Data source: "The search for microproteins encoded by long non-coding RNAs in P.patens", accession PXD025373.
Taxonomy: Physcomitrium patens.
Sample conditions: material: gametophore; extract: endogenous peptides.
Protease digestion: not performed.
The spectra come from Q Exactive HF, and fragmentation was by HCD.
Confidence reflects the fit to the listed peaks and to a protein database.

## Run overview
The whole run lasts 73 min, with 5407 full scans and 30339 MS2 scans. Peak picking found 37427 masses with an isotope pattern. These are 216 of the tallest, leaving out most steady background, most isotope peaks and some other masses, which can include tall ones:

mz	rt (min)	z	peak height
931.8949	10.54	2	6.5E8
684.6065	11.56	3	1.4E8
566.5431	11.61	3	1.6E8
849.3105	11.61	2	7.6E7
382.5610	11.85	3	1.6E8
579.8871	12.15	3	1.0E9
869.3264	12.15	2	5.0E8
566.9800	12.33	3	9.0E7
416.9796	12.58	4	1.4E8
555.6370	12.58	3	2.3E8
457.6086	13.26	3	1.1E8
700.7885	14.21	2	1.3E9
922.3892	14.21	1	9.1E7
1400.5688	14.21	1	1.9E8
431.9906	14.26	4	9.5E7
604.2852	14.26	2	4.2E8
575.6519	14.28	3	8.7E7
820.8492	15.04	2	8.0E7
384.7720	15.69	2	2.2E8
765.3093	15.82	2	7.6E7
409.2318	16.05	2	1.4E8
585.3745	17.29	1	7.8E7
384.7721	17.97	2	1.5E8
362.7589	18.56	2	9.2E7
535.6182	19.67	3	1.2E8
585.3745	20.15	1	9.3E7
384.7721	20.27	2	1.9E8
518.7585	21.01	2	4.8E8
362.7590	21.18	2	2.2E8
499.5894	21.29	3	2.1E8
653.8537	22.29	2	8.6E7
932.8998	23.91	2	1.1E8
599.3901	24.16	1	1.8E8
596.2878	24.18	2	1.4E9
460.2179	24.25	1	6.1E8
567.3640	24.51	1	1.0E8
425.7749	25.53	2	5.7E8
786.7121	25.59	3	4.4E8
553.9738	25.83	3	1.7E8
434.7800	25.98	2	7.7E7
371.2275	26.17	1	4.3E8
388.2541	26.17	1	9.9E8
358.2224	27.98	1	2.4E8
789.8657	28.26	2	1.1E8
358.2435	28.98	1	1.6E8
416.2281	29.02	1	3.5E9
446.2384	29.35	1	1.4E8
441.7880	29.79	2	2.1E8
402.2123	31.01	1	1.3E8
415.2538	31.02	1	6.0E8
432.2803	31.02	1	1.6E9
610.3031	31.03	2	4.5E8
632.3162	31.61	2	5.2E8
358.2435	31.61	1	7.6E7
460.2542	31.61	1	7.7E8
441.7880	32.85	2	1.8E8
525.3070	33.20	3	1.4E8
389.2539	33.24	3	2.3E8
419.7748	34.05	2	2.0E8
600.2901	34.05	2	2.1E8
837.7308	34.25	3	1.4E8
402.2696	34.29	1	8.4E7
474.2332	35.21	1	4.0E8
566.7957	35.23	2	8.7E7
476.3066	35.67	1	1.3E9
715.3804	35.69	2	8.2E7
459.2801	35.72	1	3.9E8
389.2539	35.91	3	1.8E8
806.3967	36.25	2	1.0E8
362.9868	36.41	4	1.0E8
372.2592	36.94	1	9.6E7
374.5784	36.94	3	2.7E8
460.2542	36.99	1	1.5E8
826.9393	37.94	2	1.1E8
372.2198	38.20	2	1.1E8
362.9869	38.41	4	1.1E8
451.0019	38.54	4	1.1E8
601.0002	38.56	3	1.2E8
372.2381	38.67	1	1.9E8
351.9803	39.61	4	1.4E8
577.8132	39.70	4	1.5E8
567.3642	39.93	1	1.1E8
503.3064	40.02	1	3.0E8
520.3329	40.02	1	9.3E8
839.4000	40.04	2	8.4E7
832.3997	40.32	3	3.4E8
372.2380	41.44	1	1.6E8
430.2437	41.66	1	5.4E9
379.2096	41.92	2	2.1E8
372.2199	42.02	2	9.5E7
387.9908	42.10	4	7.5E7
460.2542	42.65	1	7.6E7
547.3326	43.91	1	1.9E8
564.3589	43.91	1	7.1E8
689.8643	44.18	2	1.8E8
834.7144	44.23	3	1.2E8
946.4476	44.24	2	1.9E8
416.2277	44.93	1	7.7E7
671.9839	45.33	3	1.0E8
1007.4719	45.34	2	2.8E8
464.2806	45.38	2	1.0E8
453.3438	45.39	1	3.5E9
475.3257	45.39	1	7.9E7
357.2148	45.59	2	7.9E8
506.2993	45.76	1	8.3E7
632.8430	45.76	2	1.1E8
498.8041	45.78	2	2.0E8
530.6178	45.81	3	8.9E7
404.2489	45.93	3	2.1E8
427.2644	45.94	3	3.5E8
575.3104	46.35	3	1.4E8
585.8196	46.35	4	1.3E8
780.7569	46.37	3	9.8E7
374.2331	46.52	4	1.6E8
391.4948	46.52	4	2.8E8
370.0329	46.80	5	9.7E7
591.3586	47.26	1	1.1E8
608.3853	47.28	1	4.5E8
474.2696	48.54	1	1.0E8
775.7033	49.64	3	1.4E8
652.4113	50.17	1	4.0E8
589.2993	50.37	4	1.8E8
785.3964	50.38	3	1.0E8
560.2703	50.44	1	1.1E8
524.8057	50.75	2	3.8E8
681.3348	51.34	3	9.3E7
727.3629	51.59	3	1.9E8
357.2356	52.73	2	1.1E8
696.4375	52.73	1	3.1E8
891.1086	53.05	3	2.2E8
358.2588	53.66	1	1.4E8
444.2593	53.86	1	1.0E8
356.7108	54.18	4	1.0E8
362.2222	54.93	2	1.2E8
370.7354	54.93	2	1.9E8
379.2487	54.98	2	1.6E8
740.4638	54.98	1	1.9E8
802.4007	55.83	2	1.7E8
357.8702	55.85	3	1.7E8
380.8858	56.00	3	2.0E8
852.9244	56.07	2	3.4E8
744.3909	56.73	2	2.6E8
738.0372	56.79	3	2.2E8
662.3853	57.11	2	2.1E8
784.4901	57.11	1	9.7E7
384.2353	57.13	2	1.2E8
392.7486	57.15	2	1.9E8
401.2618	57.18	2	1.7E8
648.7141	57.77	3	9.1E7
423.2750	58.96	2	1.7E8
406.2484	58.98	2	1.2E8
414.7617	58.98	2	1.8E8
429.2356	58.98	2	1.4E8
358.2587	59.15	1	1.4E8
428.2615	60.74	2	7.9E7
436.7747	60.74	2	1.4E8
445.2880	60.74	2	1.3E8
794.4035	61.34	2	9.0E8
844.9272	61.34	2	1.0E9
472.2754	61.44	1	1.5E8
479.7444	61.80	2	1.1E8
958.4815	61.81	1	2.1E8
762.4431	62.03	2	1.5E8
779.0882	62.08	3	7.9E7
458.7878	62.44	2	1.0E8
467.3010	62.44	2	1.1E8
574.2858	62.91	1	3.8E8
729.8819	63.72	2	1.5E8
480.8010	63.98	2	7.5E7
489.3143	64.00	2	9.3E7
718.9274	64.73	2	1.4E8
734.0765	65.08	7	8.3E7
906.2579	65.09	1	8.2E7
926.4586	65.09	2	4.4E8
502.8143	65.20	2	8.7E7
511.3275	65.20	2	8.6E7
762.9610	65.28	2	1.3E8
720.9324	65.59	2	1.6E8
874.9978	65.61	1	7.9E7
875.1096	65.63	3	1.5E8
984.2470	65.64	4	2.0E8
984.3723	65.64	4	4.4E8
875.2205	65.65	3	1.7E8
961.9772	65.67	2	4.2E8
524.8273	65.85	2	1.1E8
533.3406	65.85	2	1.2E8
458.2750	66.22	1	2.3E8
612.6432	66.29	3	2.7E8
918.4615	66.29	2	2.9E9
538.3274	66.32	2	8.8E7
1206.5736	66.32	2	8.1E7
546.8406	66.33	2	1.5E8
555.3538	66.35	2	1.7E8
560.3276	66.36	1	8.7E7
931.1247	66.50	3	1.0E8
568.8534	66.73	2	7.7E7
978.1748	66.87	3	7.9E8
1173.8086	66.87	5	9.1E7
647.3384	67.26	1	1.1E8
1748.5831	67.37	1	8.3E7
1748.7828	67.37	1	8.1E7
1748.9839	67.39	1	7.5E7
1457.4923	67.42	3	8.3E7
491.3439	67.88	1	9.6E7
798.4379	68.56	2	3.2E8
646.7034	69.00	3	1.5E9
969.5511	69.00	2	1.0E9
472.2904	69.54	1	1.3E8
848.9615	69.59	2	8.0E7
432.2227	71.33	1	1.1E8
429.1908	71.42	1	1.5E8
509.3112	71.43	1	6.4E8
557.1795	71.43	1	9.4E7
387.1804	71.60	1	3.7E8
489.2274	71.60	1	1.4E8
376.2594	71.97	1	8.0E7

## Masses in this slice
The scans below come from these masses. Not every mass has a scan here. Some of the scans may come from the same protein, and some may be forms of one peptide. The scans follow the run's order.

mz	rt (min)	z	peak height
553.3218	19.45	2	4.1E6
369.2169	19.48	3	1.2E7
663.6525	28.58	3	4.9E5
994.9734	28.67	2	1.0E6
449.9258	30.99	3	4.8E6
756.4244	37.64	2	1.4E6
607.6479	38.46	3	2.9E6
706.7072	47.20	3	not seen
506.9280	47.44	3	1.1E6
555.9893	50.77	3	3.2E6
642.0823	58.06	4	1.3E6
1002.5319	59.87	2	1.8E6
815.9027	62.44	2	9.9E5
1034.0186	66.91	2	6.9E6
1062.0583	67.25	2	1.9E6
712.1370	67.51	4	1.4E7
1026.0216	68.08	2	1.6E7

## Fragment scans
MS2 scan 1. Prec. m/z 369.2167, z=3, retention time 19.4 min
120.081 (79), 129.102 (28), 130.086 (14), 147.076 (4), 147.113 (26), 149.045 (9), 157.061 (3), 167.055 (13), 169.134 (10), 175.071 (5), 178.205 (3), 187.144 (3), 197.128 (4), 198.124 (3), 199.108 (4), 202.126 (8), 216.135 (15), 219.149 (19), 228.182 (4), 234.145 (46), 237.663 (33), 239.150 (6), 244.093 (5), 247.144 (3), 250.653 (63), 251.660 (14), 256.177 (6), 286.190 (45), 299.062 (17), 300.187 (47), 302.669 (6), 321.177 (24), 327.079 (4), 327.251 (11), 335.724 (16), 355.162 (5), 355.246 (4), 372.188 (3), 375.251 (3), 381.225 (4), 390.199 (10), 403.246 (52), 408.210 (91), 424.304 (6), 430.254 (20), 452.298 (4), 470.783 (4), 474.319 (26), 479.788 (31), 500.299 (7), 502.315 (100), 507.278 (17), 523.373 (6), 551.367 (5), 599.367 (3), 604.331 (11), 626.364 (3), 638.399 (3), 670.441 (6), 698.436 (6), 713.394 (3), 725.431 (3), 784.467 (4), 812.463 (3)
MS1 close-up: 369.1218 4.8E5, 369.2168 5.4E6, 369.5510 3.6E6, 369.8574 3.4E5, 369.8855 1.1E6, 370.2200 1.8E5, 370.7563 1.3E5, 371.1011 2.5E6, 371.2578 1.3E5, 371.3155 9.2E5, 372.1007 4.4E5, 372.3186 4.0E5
First choice: FVRVPVSSSK 0.99
Peak annotations:
120.081 → imm F
129.102 → y1-H2O
130.086 → y1-NH3
147.076 → SS-CO internal
147.113 → y1
157.061 → SS-H2O internal
169.134 → VP-CO internal
175.071 → SS internal
197.128 → VP internal
202.126 → b3++
216.135 → y2-H2O
219.149 → a2
228.182 → VR-CO internal
234.145 → y2
247.144 → b2
251.660 → b4++
256.177 → VR internal
300.187 → b5++
302.669 → y6++
321.177 → y3
355.246 → VRV internal
375.251 → a3
390.199 → y4-H2O
403.246 → b3
408.210 → y4
430.254 → y8++
452.298 → VRVP internal
470.783 → y9-H2O++
474.319 → a4
479.788 → y9++
502.315 → b4
507.278 → y5
599.367 → b5
604.331 → y6
670.441 → a6
698.436 → b6

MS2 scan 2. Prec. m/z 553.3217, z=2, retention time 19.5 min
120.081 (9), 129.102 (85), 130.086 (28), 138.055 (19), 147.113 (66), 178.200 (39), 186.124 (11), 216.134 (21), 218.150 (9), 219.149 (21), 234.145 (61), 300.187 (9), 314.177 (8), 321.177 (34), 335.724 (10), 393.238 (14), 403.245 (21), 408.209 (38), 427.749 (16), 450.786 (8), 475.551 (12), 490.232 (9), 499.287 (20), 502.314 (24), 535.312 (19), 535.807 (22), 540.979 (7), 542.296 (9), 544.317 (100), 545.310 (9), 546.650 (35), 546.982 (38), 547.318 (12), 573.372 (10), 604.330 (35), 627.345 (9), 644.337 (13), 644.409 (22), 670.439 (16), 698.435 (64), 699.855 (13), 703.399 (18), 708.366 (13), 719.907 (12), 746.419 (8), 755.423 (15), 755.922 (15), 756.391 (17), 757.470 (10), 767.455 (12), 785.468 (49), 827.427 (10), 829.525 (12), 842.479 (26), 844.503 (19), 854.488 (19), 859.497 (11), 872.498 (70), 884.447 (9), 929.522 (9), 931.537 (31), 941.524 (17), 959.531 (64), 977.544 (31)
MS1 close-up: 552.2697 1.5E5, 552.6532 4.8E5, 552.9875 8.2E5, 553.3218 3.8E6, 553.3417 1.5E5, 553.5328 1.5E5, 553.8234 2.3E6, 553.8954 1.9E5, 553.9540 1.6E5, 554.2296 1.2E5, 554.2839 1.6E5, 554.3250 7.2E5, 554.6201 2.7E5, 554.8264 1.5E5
The same neutral mass as scan 1, at another charge and at about the same time. The peaks in common include that scan's b4, b5++, b6, y1, y2, y3, y4 and y6.
First choice: FVRVPVSSSK 0.99
Peak annotations:
120.081 → imm F
129.102 → y1-H2O
130.086 → y1-NH3
147.113 → y1
216.134 → y2-H2O
219.149 → a2
234.145 → y2
300.187 → b5++
321.177 → y3
393.238 → b7++
403.245 → b3
408.209 → y4
427.749 → b8-H2O++
502.314 → b4
544.317 → p-H2O++
604.330 → y6
670.439 → a6
698.435 → b6
703.399 → y7
757.470 → a7
767.455 → b7-H2O
785.468 → b7
842.479 → y8-NH3
844.503 → a8
854.488 → b8-H2O
859.497 → y8
872.498 → b8
931.537 → a9
941.524 → b9-H2O
959.531 → b9

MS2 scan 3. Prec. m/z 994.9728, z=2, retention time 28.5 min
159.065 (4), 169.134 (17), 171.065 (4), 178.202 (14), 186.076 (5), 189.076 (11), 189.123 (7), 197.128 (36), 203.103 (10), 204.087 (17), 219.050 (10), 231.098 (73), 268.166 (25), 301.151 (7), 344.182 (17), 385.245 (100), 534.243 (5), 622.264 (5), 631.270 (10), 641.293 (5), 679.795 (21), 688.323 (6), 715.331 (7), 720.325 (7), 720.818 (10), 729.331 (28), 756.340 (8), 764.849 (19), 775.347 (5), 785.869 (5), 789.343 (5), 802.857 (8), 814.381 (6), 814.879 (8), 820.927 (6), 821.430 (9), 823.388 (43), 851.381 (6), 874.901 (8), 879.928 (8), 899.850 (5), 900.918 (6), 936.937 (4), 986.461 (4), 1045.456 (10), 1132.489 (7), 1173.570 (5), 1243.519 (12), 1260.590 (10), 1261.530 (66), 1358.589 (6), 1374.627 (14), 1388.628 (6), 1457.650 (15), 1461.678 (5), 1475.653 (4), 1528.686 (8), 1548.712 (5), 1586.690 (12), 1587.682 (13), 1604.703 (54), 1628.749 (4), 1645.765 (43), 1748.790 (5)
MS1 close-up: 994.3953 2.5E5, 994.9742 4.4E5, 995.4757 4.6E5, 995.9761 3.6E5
First choice: TEIPSSNSSKDNQSEPVAV 0.99
Peak annotations:
169.134 → PV-CO internal
189.123 → y2
197.128 → PV internal
203.103 → a2
231.098 → b2
268.166 → PVA internal
344.182 → b3
385.245 → y4
802.857 → b15++
814.381 → y16-H2O++
814.879 → y16-NH3++
823.388 → y16++
851.381 → b16++
879.928 → y17++
900.918 → b17++
986.461 → p-NH3++
1173.570 → y11
1388.628 → b13
1457.650 → b14-H2O
1461.678 → y14
1475.653 → b14
1548.712 → y15
1586.690 → b15-H2O
1587.682 → b15-NH3
1604.703 → b15
1628.749 → y16-NH3
1645.765 → y16

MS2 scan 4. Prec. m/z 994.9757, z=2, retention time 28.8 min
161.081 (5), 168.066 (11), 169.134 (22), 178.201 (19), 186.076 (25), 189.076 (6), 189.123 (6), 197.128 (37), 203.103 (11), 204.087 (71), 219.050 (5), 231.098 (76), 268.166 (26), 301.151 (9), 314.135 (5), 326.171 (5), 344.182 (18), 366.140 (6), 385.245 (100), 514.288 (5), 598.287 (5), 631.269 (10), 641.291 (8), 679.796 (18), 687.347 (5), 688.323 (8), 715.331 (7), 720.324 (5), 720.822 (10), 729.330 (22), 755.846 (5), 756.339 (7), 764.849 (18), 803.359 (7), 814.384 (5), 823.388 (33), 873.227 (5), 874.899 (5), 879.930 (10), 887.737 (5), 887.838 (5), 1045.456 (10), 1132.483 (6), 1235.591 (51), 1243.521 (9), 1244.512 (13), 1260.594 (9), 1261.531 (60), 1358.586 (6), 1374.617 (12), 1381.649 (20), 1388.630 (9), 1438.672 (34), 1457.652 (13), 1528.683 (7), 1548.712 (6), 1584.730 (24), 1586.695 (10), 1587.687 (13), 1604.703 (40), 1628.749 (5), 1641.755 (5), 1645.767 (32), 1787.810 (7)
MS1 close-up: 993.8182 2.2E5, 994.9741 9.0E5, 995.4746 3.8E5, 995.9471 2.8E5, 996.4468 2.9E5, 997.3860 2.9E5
Same precursor as scan 3 and at about the same time. The peaks in common include scan 3's b13, b15, y2, y4, y15, y16, y16++ and y17++.
First choice: TEIPSSNSSKDNQSEPVAV 0.99
Peak annotations:
169.134 → PV-CO internal
189.123 → y2
197.128 → PV internal
203.103 → a2
231.098 → b2
268.166 → PVA internal
314.135 → SEP internal
326.171 → b3-H2O
344.182 → b3
385.245 → y4
514.288 → y5
814.384 → y16-H2O++
823.388 → y16++
879.930 → y17++
1388.630 → b13
1457.652 → b14-H2O
1548.712 → y15
1586.695 → b15-H2O
1587.687 → b15-NH3
1604.703 → b15
1628.749 → y16-NH3
1645.767 → y16

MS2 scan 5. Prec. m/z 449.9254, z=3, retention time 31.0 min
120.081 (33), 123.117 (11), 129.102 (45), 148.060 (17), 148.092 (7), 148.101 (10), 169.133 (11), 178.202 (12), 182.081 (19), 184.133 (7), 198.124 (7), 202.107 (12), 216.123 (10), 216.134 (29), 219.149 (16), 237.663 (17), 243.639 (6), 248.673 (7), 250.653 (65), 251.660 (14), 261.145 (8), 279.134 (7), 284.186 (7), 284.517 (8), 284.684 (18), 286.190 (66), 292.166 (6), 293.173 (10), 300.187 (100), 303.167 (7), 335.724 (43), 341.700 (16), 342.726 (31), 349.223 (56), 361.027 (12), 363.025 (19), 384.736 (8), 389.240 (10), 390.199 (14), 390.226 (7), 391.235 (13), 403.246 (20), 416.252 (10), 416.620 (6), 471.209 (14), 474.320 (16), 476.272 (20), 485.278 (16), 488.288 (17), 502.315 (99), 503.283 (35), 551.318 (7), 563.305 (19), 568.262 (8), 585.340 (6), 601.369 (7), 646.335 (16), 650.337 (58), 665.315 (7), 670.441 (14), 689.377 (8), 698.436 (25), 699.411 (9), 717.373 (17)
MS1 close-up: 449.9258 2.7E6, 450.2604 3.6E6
Relative to scan 2, the neutral mass is about 242.13 Da heavier. Shared peaks include scan 2's b3, b4, b5++ and b6. Moved by the same mass: scan 2's y1 to 389.240 (y3 here), y2 to 476.272 (y4 here), y3 to 563.305 (y5 here), y4 to 650.337 (y6 here).
First choice: FVRVPVSSSKIE 0.99
Peak annotations:
120.081 → imm F
148.060 → y1
219.149 → a2
251.660 → b4++
261.145 → y2
300.187 → b5++
303.167 → SSK internal
389.240 → y3
390.199 → SSSK internal
403.246 → b3
416.252 → SSKI internal
474.320 → a4
476.272 → y4
502.315 → b4
551.318 → y10++
563.305 → y5
650.337 → y6
670.441 → a6
698.436 → b6

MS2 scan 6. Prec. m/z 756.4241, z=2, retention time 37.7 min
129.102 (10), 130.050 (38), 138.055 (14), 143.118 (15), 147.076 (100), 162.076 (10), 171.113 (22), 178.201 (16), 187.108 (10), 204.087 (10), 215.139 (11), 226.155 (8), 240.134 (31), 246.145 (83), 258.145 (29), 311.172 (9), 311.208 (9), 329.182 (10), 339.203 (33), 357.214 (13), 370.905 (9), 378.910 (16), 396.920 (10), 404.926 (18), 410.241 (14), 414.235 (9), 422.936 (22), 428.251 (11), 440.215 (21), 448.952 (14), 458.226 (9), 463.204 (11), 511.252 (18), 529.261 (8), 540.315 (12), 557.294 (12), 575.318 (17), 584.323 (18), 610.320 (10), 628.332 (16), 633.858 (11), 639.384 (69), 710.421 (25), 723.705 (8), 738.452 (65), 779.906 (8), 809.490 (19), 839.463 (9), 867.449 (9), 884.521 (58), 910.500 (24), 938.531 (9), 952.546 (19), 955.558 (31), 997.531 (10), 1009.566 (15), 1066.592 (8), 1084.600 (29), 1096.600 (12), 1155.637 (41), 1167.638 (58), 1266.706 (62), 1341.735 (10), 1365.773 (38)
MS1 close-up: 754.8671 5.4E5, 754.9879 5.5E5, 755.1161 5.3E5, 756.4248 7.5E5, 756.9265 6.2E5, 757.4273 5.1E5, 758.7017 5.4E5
First choice: AVSVAEAPKVSQVVQ 0.99
Peak annotations:
130.050 → y1-NH3
143.118 → a2
147.076 → y1
171.113 → b2
187.108 → VS internal
226.155 → PK internal
240.134 → b3-H2O
246.145 → y2
258.145 → b3
339.203 → b4-H2O
357.214 → b4
410.241 → b5-H2O
414.235 → VSQV internal
428.251 → b5
540.315 → PKVSQ internal
557.294 → b6
575.318 → b12-H2O++
584.323 → b12++
610.320 → b7-H2O
628.332 → b7
633.858 → b13++
639.384 → PKVSQV internal
884.521 → y8
938.531 → y9-NH3
952.546 → b10
955.558 → y9
1066.592 → y10-H2O
1084.600 → y10
1155.637 → y11
1167.638 → b12
1266.706 → b13
1341.735 → y13
1365.773 → b14

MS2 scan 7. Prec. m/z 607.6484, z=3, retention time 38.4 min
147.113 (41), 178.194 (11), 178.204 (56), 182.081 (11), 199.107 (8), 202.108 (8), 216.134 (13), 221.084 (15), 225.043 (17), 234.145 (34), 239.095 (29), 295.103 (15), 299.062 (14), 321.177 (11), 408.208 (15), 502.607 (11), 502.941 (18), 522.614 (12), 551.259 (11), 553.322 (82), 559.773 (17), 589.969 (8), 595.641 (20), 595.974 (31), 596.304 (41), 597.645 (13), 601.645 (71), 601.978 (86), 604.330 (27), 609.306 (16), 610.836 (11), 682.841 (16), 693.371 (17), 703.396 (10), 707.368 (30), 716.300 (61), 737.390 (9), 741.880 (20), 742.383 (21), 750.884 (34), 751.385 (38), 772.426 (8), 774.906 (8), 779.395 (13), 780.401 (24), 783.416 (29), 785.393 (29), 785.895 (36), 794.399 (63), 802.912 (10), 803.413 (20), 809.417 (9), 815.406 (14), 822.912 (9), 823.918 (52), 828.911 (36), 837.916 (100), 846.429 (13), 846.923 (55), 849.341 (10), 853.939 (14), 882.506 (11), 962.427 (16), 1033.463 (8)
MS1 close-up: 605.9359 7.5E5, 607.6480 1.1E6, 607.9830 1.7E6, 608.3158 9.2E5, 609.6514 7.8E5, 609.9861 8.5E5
Against scan 2, this peptide measures about 715.29 Da heavier. Recurring here: scan 2's y1, y2, y3, y4, y6 and y7. Shifted by that mass, divided by the ion's charge: scan 2's b7++ to 750.884 (b12++ here).
First choice: WEREDFVRVPVSSSK 0.99
Peak annotations:
147.113 → y1
216.134 → y2-H2O
234.145 → y2
321.177 → y3
408.208 → y4
502.607 → y13+++
502.941 → y13+++ isotope
551.259 → b8-NH3++
553.322 → y10++
559.773 → b8++
601.645 → p-H2O+++
601.978 → p-NH3+++
604.330 → y6
609.306 → b9++
610.836 → y11++
703.396 → y7
707.368 → b11++
716.300 → b5
741.880 → b12-H2O++
742.383 → b12-H2O++ isotope
750.884 → b12++
751.385 → b12++ isotope
785.393 → b13-H2O++
785.895 → b13-H2O++ isotope
794.399 → b13++
809.417 → y14-NH3++
828.911 → b14-H2O++
837.916 → b14++

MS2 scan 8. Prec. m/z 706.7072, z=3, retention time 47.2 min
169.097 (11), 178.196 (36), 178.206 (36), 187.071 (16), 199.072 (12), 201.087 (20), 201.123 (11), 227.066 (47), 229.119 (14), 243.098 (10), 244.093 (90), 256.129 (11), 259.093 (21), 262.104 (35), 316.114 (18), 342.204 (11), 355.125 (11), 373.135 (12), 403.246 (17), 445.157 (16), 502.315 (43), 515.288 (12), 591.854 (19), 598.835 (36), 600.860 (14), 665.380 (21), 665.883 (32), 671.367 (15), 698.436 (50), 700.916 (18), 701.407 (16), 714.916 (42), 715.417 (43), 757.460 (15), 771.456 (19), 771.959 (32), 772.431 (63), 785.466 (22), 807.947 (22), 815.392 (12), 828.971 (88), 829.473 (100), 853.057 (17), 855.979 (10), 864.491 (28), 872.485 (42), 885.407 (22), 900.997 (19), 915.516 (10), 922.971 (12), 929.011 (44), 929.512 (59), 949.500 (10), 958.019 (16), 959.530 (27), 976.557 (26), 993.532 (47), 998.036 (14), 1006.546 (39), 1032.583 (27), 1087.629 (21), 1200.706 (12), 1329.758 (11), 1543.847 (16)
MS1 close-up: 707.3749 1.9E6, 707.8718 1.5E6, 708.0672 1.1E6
Against scan 5, this peptide measures about 770.35 Da heavier. Recurring here: that scan's b3, b4 and b6.
First choice: FVRVPVSSSKIEVIDAEEN 0.99
Peak annotations:
187.071 → DA internal
201.087 → AE internal
201.123 → EV-CO internal
229.119 → EV internal
244.093 → y2-H2O
259.093 → EE internal
262.104 → y2
316.114 → DAE internal
342.204 → IEV internal
373.135 → y3-H2O
403.246 → b3
445.157 → y4-NH3
502.315 → b4
591.854 → b11-H2O++
600.860 → b11++
665.380 → b12++
665.883 → b12++ isotope
698.436 → b6
714.916 → b13++
715.417 → b13++ isotope
771.456 → b14++
771.959 → b14++ isotope
785.466 → b7
828.971 → b15++
829.473 → b15++ isotope
855.979 → b16-NH3++
864.491 → b16++
929.011 → b17++
929.512 → b17++ isotope
959.530 → b9
993.532 → b18++
1087.629 → b10
1200.706 → b11
1329.758 → b12

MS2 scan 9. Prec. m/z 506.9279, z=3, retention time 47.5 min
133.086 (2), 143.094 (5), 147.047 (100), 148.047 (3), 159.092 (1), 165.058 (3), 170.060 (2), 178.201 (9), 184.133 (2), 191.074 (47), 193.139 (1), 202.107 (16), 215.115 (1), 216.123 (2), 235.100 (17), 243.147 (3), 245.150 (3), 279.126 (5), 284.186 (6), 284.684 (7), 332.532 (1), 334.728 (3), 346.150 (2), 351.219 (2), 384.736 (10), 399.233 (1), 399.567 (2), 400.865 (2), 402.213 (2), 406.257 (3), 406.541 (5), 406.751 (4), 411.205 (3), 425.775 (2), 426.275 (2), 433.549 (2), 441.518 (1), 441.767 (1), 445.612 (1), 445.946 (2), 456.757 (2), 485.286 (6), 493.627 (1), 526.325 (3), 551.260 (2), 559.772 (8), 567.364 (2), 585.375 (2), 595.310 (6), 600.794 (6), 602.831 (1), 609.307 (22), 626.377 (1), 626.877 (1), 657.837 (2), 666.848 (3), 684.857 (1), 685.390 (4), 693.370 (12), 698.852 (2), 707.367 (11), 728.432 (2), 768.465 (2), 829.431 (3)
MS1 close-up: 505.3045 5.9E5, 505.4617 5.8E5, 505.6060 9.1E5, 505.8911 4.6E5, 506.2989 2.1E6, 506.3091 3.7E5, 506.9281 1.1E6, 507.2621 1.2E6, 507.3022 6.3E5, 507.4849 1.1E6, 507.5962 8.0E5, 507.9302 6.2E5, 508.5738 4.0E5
Relative to scan 7, this peptide measures about 302.16 Da lighter. Recurring here: that scan's b8++, b9++ and b11++.
First choice: WEREDFVRVPVS 0.90
Peak annotations:
159.092 → imm W
551.260 → b8-NH3++
559.772 → b8++
600.794 → b9-NH3++
609.307 → b9++
657.837 → b10++
666.848 → y11++
698.852 → b11-NH3++
707.367 → b11++

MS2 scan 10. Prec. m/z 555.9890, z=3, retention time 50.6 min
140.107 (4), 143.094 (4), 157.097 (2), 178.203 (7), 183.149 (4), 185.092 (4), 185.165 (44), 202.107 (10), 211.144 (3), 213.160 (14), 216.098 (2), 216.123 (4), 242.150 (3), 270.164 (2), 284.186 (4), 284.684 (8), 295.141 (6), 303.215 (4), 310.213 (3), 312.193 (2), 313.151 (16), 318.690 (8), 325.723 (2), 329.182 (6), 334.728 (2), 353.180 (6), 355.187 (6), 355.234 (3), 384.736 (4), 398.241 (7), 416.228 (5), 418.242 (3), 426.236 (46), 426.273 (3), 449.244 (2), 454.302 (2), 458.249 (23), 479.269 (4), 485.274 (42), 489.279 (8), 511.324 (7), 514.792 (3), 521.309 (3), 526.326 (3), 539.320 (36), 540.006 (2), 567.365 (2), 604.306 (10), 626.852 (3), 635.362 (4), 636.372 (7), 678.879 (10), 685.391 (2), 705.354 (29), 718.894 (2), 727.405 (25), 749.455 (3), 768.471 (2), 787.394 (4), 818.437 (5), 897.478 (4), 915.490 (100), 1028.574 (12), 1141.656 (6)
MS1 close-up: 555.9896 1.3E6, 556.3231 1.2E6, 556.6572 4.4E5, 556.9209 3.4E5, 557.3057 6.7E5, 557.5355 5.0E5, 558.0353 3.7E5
First choice: VIPSQLIPITDADRK 0.99
Peak annotations:
157.097 → PS-CO internal
183.149 → IP-CO internal
185.092 → PS internal
185.165 → a2
211.144 → IP internal
213.160 → b2
216.098 → SQ internal
242.150 → QL internal
295.141 → PSQ-H2O internal
303.215 → y2
310.213 → b3
312.193 → PIT internal
313.151 → PSQ internal
329.182 → SQL internal
353.180 → y6++
355.234 → QLI internal
418.242 → y3
426.236 → IPSQ internal
449.244 → y8-H2O++
458.249 → y8++
485.274 → y13+++
489.279 → y4
514.792 → y9++
539.320 → PSQLI internal
604.306 → y5
626.852 → y11-NH3++
635.362 → y11++
636.372 → PSQLIP internal
678.879 → y12++
705.354 → y6
718.894 → y13-NH3++
727.405 → y13++
818.437 → y7
897.478 → y8-H2O
915.490 → y8
1028.574 → y9
1141.656 → y10

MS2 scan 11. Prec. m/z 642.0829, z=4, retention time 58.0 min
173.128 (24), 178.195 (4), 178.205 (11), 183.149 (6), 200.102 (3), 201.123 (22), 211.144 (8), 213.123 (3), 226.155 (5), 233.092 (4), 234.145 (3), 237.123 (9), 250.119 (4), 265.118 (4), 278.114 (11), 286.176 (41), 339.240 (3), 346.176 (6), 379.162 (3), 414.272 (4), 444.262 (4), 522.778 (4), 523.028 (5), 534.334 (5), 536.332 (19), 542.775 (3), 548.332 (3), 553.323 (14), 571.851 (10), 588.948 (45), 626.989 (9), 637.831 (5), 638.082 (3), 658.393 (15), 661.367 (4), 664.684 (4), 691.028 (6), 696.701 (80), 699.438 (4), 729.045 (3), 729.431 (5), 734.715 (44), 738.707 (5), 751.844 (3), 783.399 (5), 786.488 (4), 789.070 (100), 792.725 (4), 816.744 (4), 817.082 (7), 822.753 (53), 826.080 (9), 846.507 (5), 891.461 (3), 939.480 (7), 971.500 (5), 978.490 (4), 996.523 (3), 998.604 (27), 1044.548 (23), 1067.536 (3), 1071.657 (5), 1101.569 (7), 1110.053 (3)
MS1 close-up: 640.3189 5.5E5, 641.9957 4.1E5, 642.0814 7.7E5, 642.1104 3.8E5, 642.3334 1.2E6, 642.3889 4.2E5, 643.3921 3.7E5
First choice: VTYNPLGWEREDFVRVPVSSSK 0.90
Peak annotations:
173.128 → a2
183.149 → PL-CO internal
201.123 → b2
211.144 → PL internal
234.145 → y2
237.123 → TY-CO internal
250.119 → YN-CO internal
265.118 → TY internal
278.114 → YN internal
346.176 → b3-H2O
379.162 → TYN internal
553.323 → y10++
637.831 → p-NH3++++
638.082 → p-NH3++++ isotope
696.701 → y18+++
734.715 → y19+++
789.070 → y20+++
822.753 → y21+++
939.480 → y16++
1044.548 → y18++
1101.569 → y19++

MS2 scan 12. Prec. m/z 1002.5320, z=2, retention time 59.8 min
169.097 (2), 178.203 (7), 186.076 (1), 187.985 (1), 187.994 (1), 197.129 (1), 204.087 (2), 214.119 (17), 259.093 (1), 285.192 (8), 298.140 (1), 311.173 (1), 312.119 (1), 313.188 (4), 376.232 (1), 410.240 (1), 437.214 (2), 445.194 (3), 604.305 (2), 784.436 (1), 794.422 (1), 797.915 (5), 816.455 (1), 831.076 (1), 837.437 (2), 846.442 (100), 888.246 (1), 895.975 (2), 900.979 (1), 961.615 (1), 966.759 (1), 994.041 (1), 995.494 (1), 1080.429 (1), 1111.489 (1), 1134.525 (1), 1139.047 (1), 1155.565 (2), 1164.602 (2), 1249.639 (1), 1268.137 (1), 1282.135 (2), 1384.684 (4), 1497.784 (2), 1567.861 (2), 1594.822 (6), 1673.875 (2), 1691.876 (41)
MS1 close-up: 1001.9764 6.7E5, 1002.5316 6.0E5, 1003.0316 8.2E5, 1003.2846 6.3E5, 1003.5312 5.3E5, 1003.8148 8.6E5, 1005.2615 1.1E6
First choice: AAAVPPLGYNSFIVRPSSAS 0.90
Peak annotations:
197.129 → VP internal
214.119 → b3
285.192 → a4
313.188 → b4
410.240 → b5
604.305 → y6
797.915 → y15++
816.455 → y8
837.437 → y16-H2O++
846.442 → y16++
895.975 → y17++
1164.602 → y11
1384.684 → y13
1497.784 → y14
1594.822 → y15
1673.875 → y16-H2O
1691.876 → y16

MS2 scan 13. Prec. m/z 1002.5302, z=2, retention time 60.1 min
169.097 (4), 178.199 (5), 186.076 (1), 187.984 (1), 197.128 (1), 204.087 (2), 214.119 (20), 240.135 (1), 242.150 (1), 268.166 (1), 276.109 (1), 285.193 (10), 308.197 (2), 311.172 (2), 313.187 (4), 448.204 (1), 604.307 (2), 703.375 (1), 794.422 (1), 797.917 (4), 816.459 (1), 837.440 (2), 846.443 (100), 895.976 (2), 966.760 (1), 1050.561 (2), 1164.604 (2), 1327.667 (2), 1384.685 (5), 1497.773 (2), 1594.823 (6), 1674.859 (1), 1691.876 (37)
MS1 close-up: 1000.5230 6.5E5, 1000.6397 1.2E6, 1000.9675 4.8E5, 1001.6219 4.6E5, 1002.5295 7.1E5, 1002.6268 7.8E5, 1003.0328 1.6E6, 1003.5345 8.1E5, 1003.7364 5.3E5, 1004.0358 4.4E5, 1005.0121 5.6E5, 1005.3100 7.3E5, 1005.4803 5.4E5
The same precursor as scan 12 and at about the same time. Recurring here: that scan's y11, y13, y14, y15, y15++, y16, y16++ and y17++.
First choice: AAAVPPLGYNSFIVRPSSAS 0.99
Peak annotations:
197.128 → VP internal
214.119 → b3
242.150 → AAV internal
268.166 → AVP internal
285.193 → a4
308.197 → PPL internal
313.187 → b4
448.204 → y5
604.307 → y6
703.375 → y7
797.917 → y15++
816.459 → y8
837.440 → y16-H2O++
846.443 → y16++
895.976 → y17++
1050.561 → y10
1164.604 → y11
1327.667 → y12
1384.685 → y13
1497.773 → y14
1594.823 → y15
1674.859 → y16-NH3
1691.876 → y16

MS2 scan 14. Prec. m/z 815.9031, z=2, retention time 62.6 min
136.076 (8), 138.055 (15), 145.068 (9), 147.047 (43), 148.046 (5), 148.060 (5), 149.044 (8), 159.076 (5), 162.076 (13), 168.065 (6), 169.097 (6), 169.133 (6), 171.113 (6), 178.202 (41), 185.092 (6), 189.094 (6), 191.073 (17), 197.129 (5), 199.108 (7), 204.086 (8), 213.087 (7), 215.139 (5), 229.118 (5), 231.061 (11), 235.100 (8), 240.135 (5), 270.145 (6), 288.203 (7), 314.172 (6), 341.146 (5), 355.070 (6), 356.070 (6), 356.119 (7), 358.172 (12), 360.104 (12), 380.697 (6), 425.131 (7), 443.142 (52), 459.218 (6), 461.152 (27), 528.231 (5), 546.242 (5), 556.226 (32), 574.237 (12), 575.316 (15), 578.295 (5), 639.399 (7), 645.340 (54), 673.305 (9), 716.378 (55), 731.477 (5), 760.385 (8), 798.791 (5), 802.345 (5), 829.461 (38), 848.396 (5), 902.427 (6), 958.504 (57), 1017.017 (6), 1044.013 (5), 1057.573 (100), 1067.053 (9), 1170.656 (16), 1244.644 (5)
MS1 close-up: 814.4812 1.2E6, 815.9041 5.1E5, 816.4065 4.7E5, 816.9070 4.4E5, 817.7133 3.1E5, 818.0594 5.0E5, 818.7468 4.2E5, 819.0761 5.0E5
First choice: DDETIVEIAPMEIR 0.99
Peak annotations:
169.097 → AP internal
197.129 → TI-H2O internal
215.139 → TI internal
229.118 → VE internal
231.061 → b2
288.203 → y2
314.172 → EIA internal
360.104 → b3
443.142 → b4-H2O
461.152 → b4
546.242 → a5
556.226 → b5-H2O
574.237 → b5
645.340 → y5
673.305 → b6
716.378 → y6
802.345 → b7
829.461 → y7
958.504 → y8
1057.573 → y9
1170.656 → y10

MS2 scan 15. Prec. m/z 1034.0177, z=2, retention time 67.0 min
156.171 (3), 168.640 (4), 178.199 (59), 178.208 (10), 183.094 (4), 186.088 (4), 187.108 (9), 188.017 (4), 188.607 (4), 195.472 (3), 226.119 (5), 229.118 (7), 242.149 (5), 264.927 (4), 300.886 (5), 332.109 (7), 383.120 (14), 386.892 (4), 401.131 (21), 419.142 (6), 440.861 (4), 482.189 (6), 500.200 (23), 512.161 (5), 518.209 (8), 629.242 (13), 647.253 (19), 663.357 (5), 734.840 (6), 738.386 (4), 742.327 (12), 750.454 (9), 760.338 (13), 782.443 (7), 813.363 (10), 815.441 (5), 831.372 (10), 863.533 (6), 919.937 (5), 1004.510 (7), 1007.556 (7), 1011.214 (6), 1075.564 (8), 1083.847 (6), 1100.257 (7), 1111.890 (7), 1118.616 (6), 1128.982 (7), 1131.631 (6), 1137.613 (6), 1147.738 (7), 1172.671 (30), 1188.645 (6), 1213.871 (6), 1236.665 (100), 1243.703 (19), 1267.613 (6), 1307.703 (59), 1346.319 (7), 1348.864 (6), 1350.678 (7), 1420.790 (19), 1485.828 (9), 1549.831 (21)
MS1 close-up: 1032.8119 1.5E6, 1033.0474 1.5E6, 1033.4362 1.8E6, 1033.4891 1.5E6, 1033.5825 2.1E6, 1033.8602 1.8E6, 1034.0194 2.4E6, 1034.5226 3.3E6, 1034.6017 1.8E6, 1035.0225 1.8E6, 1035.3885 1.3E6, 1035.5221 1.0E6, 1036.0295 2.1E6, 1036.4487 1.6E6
First choice: DDTSVEIAPM[+15.9949]EIRTFLIT 0.90
Peak annotations:
187.108 → SV internal
229.118 → VE internal
332.109 → b3
401.131 → b4-H2O
419.142 → b4
500.200 → b5-H2O
518.209 → b5
629.242 → b6-H2O
647.253 → b6
742.327 → b7-H2O
750.454 → y6
760.338 → b7
813.363 → b8-H2O
831.372 → b8
863.533 → y7
1172.671 → y10-CH4SO
1236.665 → y10
1243.703 → y11-CH4SO
1307.703 → y11
1420.790 → y12
1485.828 → y13-CH4SO
1549.831 → y13

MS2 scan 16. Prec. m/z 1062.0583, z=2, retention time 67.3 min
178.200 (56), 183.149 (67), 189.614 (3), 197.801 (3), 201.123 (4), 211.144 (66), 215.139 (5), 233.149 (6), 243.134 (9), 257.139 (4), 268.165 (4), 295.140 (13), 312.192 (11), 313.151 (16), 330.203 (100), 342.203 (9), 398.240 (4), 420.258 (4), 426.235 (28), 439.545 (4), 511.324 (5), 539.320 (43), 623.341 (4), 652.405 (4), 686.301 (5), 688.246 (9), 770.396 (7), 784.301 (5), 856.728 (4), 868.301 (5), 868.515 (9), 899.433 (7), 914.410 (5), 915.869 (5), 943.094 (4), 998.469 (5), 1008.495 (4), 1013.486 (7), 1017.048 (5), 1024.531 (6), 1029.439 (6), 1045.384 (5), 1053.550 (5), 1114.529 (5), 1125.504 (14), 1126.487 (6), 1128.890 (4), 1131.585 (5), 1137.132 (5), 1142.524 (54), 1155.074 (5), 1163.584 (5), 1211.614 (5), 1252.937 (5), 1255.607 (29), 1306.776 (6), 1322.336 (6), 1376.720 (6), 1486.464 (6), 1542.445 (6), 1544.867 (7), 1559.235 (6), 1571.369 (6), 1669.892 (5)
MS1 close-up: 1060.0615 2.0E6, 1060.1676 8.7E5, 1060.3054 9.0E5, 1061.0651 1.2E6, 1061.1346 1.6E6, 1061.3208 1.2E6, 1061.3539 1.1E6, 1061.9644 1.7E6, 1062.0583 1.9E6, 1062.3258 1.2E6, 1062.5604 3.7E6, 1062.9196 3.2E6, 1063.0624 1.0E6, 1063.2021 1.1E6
First choice: IEVIDAEENEIPSQLIPIT 0.99
Peak annotations:
215.139 → a2
233.149 → y2
243.134 → b2
295.140 → PSQ-H2O internal
312.192 → y3-H2O
313.151 → PSQ internal
330.203 → y3
342.203 → b3
426.235 → IPSQ internal
539.320 → PSQLI internal
623.341 → b6-H2O
770.396 → b7
868.515 → y8
899.433 → b8
1013.486 → b9
1053.550 → p-NH3++
1114.529 → a10
1125.504 → b10-NH3
1142.524 → b10
1255.607 → b11

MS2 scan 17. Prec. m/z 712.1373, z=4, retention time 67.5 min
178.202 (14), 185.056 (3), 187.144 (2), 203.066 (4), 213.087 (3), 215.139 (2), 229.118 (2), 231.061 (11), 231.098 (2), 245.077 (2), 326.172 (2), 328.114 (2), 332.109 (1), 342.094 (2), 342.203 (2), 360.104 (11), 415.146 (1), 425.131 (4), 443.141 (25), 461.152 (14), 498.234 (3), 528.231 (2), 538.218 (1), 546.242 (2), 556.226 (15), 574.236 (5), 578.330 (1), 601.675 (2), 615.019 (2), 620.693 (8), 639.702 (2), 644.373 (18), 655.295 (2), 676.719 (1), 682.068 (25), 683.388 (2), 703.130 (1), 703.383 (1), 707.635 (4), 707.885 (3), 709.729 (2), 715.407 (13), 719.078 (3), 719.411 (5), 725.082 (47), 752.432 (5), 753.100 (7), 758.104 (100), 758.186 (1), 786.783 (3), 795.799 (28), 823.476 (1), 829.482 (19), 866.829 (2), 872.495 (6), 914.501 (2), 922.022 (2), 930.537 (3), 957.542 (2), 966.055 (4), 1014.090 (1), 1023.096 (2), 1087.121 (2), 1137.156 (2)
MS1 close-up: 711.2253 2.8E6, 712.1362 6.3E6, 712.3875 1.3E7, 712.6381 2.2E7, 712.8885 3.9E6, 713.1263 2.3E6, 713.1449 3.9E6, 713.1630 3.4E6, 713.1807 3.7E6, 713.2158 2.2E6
Against scan 14, this peptide measures about 1214.73 Da heavier. The peaks in common include that scan's b2, b3, b4 and b5.
First choice: DDETIVEIAPMEIRTFLLRVRSNK 0.90
Peak annotations:
187.144 → TI-CO internal
203.066 → a2
213.087 → ET-H2O internal
215.139 → TI internal
229.118 → VE internal
231.061 → b2
231.098 → ET internal
245.077 → DE internal
332.109 → a3
342.094 → b3-H2O
342.203 → IVE internal
360.104 → b3
443.141 → b4-H2O
461.152 → b4
546.242 → a5
556.226 → b5-H2O
574.236 → b5
620.693 → y15+++
644.373 → y16+++
655.295 → b6-H2O
682.068 → y17+++
707.635 → p-H2O++++
707.885 → p-NH3++++
725.082 → y18+++
758.104 → y19+++
795.799 → y20+++
829.482 → y21+++
872.495 → y22+++
922.022 → y15-NH3++
930.537 → y15++
957.542 → y16-NH3++
966.055 → y16++
1014.090 → y17-NH3++
1087.121 → y18++

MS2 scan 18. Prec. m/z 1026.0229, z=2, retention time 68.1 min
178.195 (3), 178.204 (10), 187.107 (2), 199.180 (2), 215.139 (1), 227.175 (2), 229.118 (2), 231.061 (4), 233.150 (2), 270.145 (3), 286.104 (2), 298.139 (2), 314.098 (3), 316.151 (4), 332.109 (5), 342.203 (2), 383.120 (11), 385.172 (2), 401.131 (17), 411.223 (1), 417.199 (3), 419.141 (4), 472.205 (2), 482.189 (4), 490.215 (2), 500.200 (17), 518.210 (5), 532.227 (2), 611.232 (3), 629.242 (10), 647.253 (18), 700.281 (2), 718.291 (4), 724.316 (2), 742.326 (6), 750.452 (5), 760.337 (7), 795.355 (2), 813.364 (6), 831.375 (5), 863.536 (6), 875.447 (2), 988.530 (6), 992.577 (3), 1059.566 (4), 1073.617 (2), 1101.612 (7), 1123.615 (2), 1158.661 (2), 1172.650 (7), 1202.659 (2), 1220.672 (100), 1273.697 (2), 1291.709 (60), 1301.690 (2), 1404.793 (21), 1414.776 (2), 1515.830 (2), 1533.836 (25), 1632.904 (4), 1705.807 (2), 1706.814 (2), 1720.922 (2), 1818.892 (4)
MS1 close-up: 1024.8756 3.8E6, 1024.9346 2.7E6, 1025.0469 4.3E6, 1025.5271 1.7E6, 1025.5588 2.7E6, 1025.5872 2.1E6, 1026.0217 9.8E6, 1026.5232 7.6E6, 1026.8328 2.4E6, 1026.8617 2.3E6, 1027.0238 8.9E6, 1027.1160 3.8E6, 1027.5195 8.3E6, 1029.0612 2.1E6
Compared with scan 15, the neutral mass is about 15.99 Da lighter. Recurring here: scan 15's b3, b4, b5, b6, b7, b8, y6 and y7. Moved by the same mass: scan 15's y10 to 1220.672, y11 to 1291.709, y12 to 1404.793, y13 to 1533.836.
First choice: DDTSVEIAPMEIRTFLIT 0.99
Peak annotations:
187.107 → SV internal
199.180 → LI-CO internal
215.139 → y2-H2O
227.175 → LI internal
229.118 → VE internal
231.061 → b2
233.150 → y2
298.139 → SVE-H2O internal
314.098 → b3-H2O
316.151 → SVE internal
332.109 → b3
342.203 → VEI internal
401.131 → b4-H2O
411.223 → EIAP internal
417.199 → TSVE internal
419.141 → b4
490.215 → a5
500.200 → b5-H2O
518.210 → b5
629.242 → b6-H2O
647.253 → b6
742.326 → b7-H2O
750.452 → y6
760.337 → b7
813.364 → b8-H2O
831.375 → b8
863.536 → y7
992.577 → y8
1123.615 → y9
1202.659 → y10-H2O
1220.672 → y10
1273.697 → y11-H2O
1291.709 → y11
1404.793 → y12
1515.830 → y13-H2O
1533.836 → y13
1632.904 → y14
1705.807 → b15
1706.814 → b15 isotope
1818.892 → b16

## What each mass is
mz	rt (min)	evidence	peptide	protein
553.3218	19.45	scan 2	FVRVPVSSSK	Alpha-mannosidase (A0A2K1IEX5)
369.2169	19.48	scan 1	FVRVPVSSSK	Alpha-mannosidase (A0A2K1IEX5)
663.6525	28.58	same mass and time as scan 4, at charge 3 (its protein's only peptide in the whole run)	TEIPSSNSSKDNQSEPVAV	AAA+ ATPase domain-containing protein (A0A2K1IJD0) (rests on one peptide)
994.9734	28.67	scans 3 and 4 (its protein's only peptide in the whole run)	TEIPSSNSSKDNQSEPVAV	AAA+ ATPase domain-containing protein (A0A2K1IJD0) (rests on one peptide)
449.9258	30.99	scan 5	FVRVPVSSSKIE	Alpha-mannosidase (A0A2K1IEX5)
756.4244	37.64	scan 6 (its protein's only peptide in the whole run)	AVSVAEAPKVSQVVQ	Flavodoxin-like domain-containing protein (A9RQ00) (rests on one peptide)
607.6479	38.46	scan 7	WEREDFVRVPVSSSK	Alpha-mannosidase (A0A2K1IEX5)
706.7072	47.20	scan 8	FVRVPVSSSKIEVIDAEEN	a variant or close relative of Alpha-mannosidase (A0A2K1IEX5)
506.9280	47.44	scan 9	WEREDFVRVPVS	Alpha-mannosidase (A0A2K1IEX5)
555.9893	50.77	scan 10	VIPSQLIPITDADRK	Alpha-mannosidase (A0A2K1IEX5)
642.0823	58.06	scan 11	VTYNPLGWEREDFVRVPVSSSK	Alpha-mannosidase (A0A2K1IEX5)
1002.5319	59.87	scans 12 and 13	AAAVPPLGYNSFIVRPSSAS	a variant or close relative of Alpha-mannosidase (A0A2K1IEX5)
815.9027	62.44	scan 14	DDETIVEIAPMEIR	Alpha-mannosidase (A0A2K1IEX5)
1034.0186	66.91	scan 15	DDTSVEIAPM[+15.9949]EIRTFLIT	a variant or close relative of Alpha-mannosidase (A0A2K1IEX5)
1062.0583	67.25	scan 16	IEVIDAEENEIPSQLIPIT	a variant or close relative of Alpha-mannosidase (A0A2K1IEX5)
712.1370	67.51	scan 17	DDETIVEIAPMEIRTFLLRVRSNK	Alpha-mannosidase (A0A2K1IEX5)
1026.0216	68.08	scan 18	DDTSVEIAPMEIRTFLIT	a variant or close relative of Alpha-mannosidase (A0A2K1IEX5)

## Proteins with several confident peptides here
- Scans 1, 2, 5, 7, 8, 9, 10, 11, 12, 13, 14, 15, 16, 17 and 18: 12 peptides of Alpha-mannosidase (LOC112277393, A0A2K1IEX5) or of its close relatives.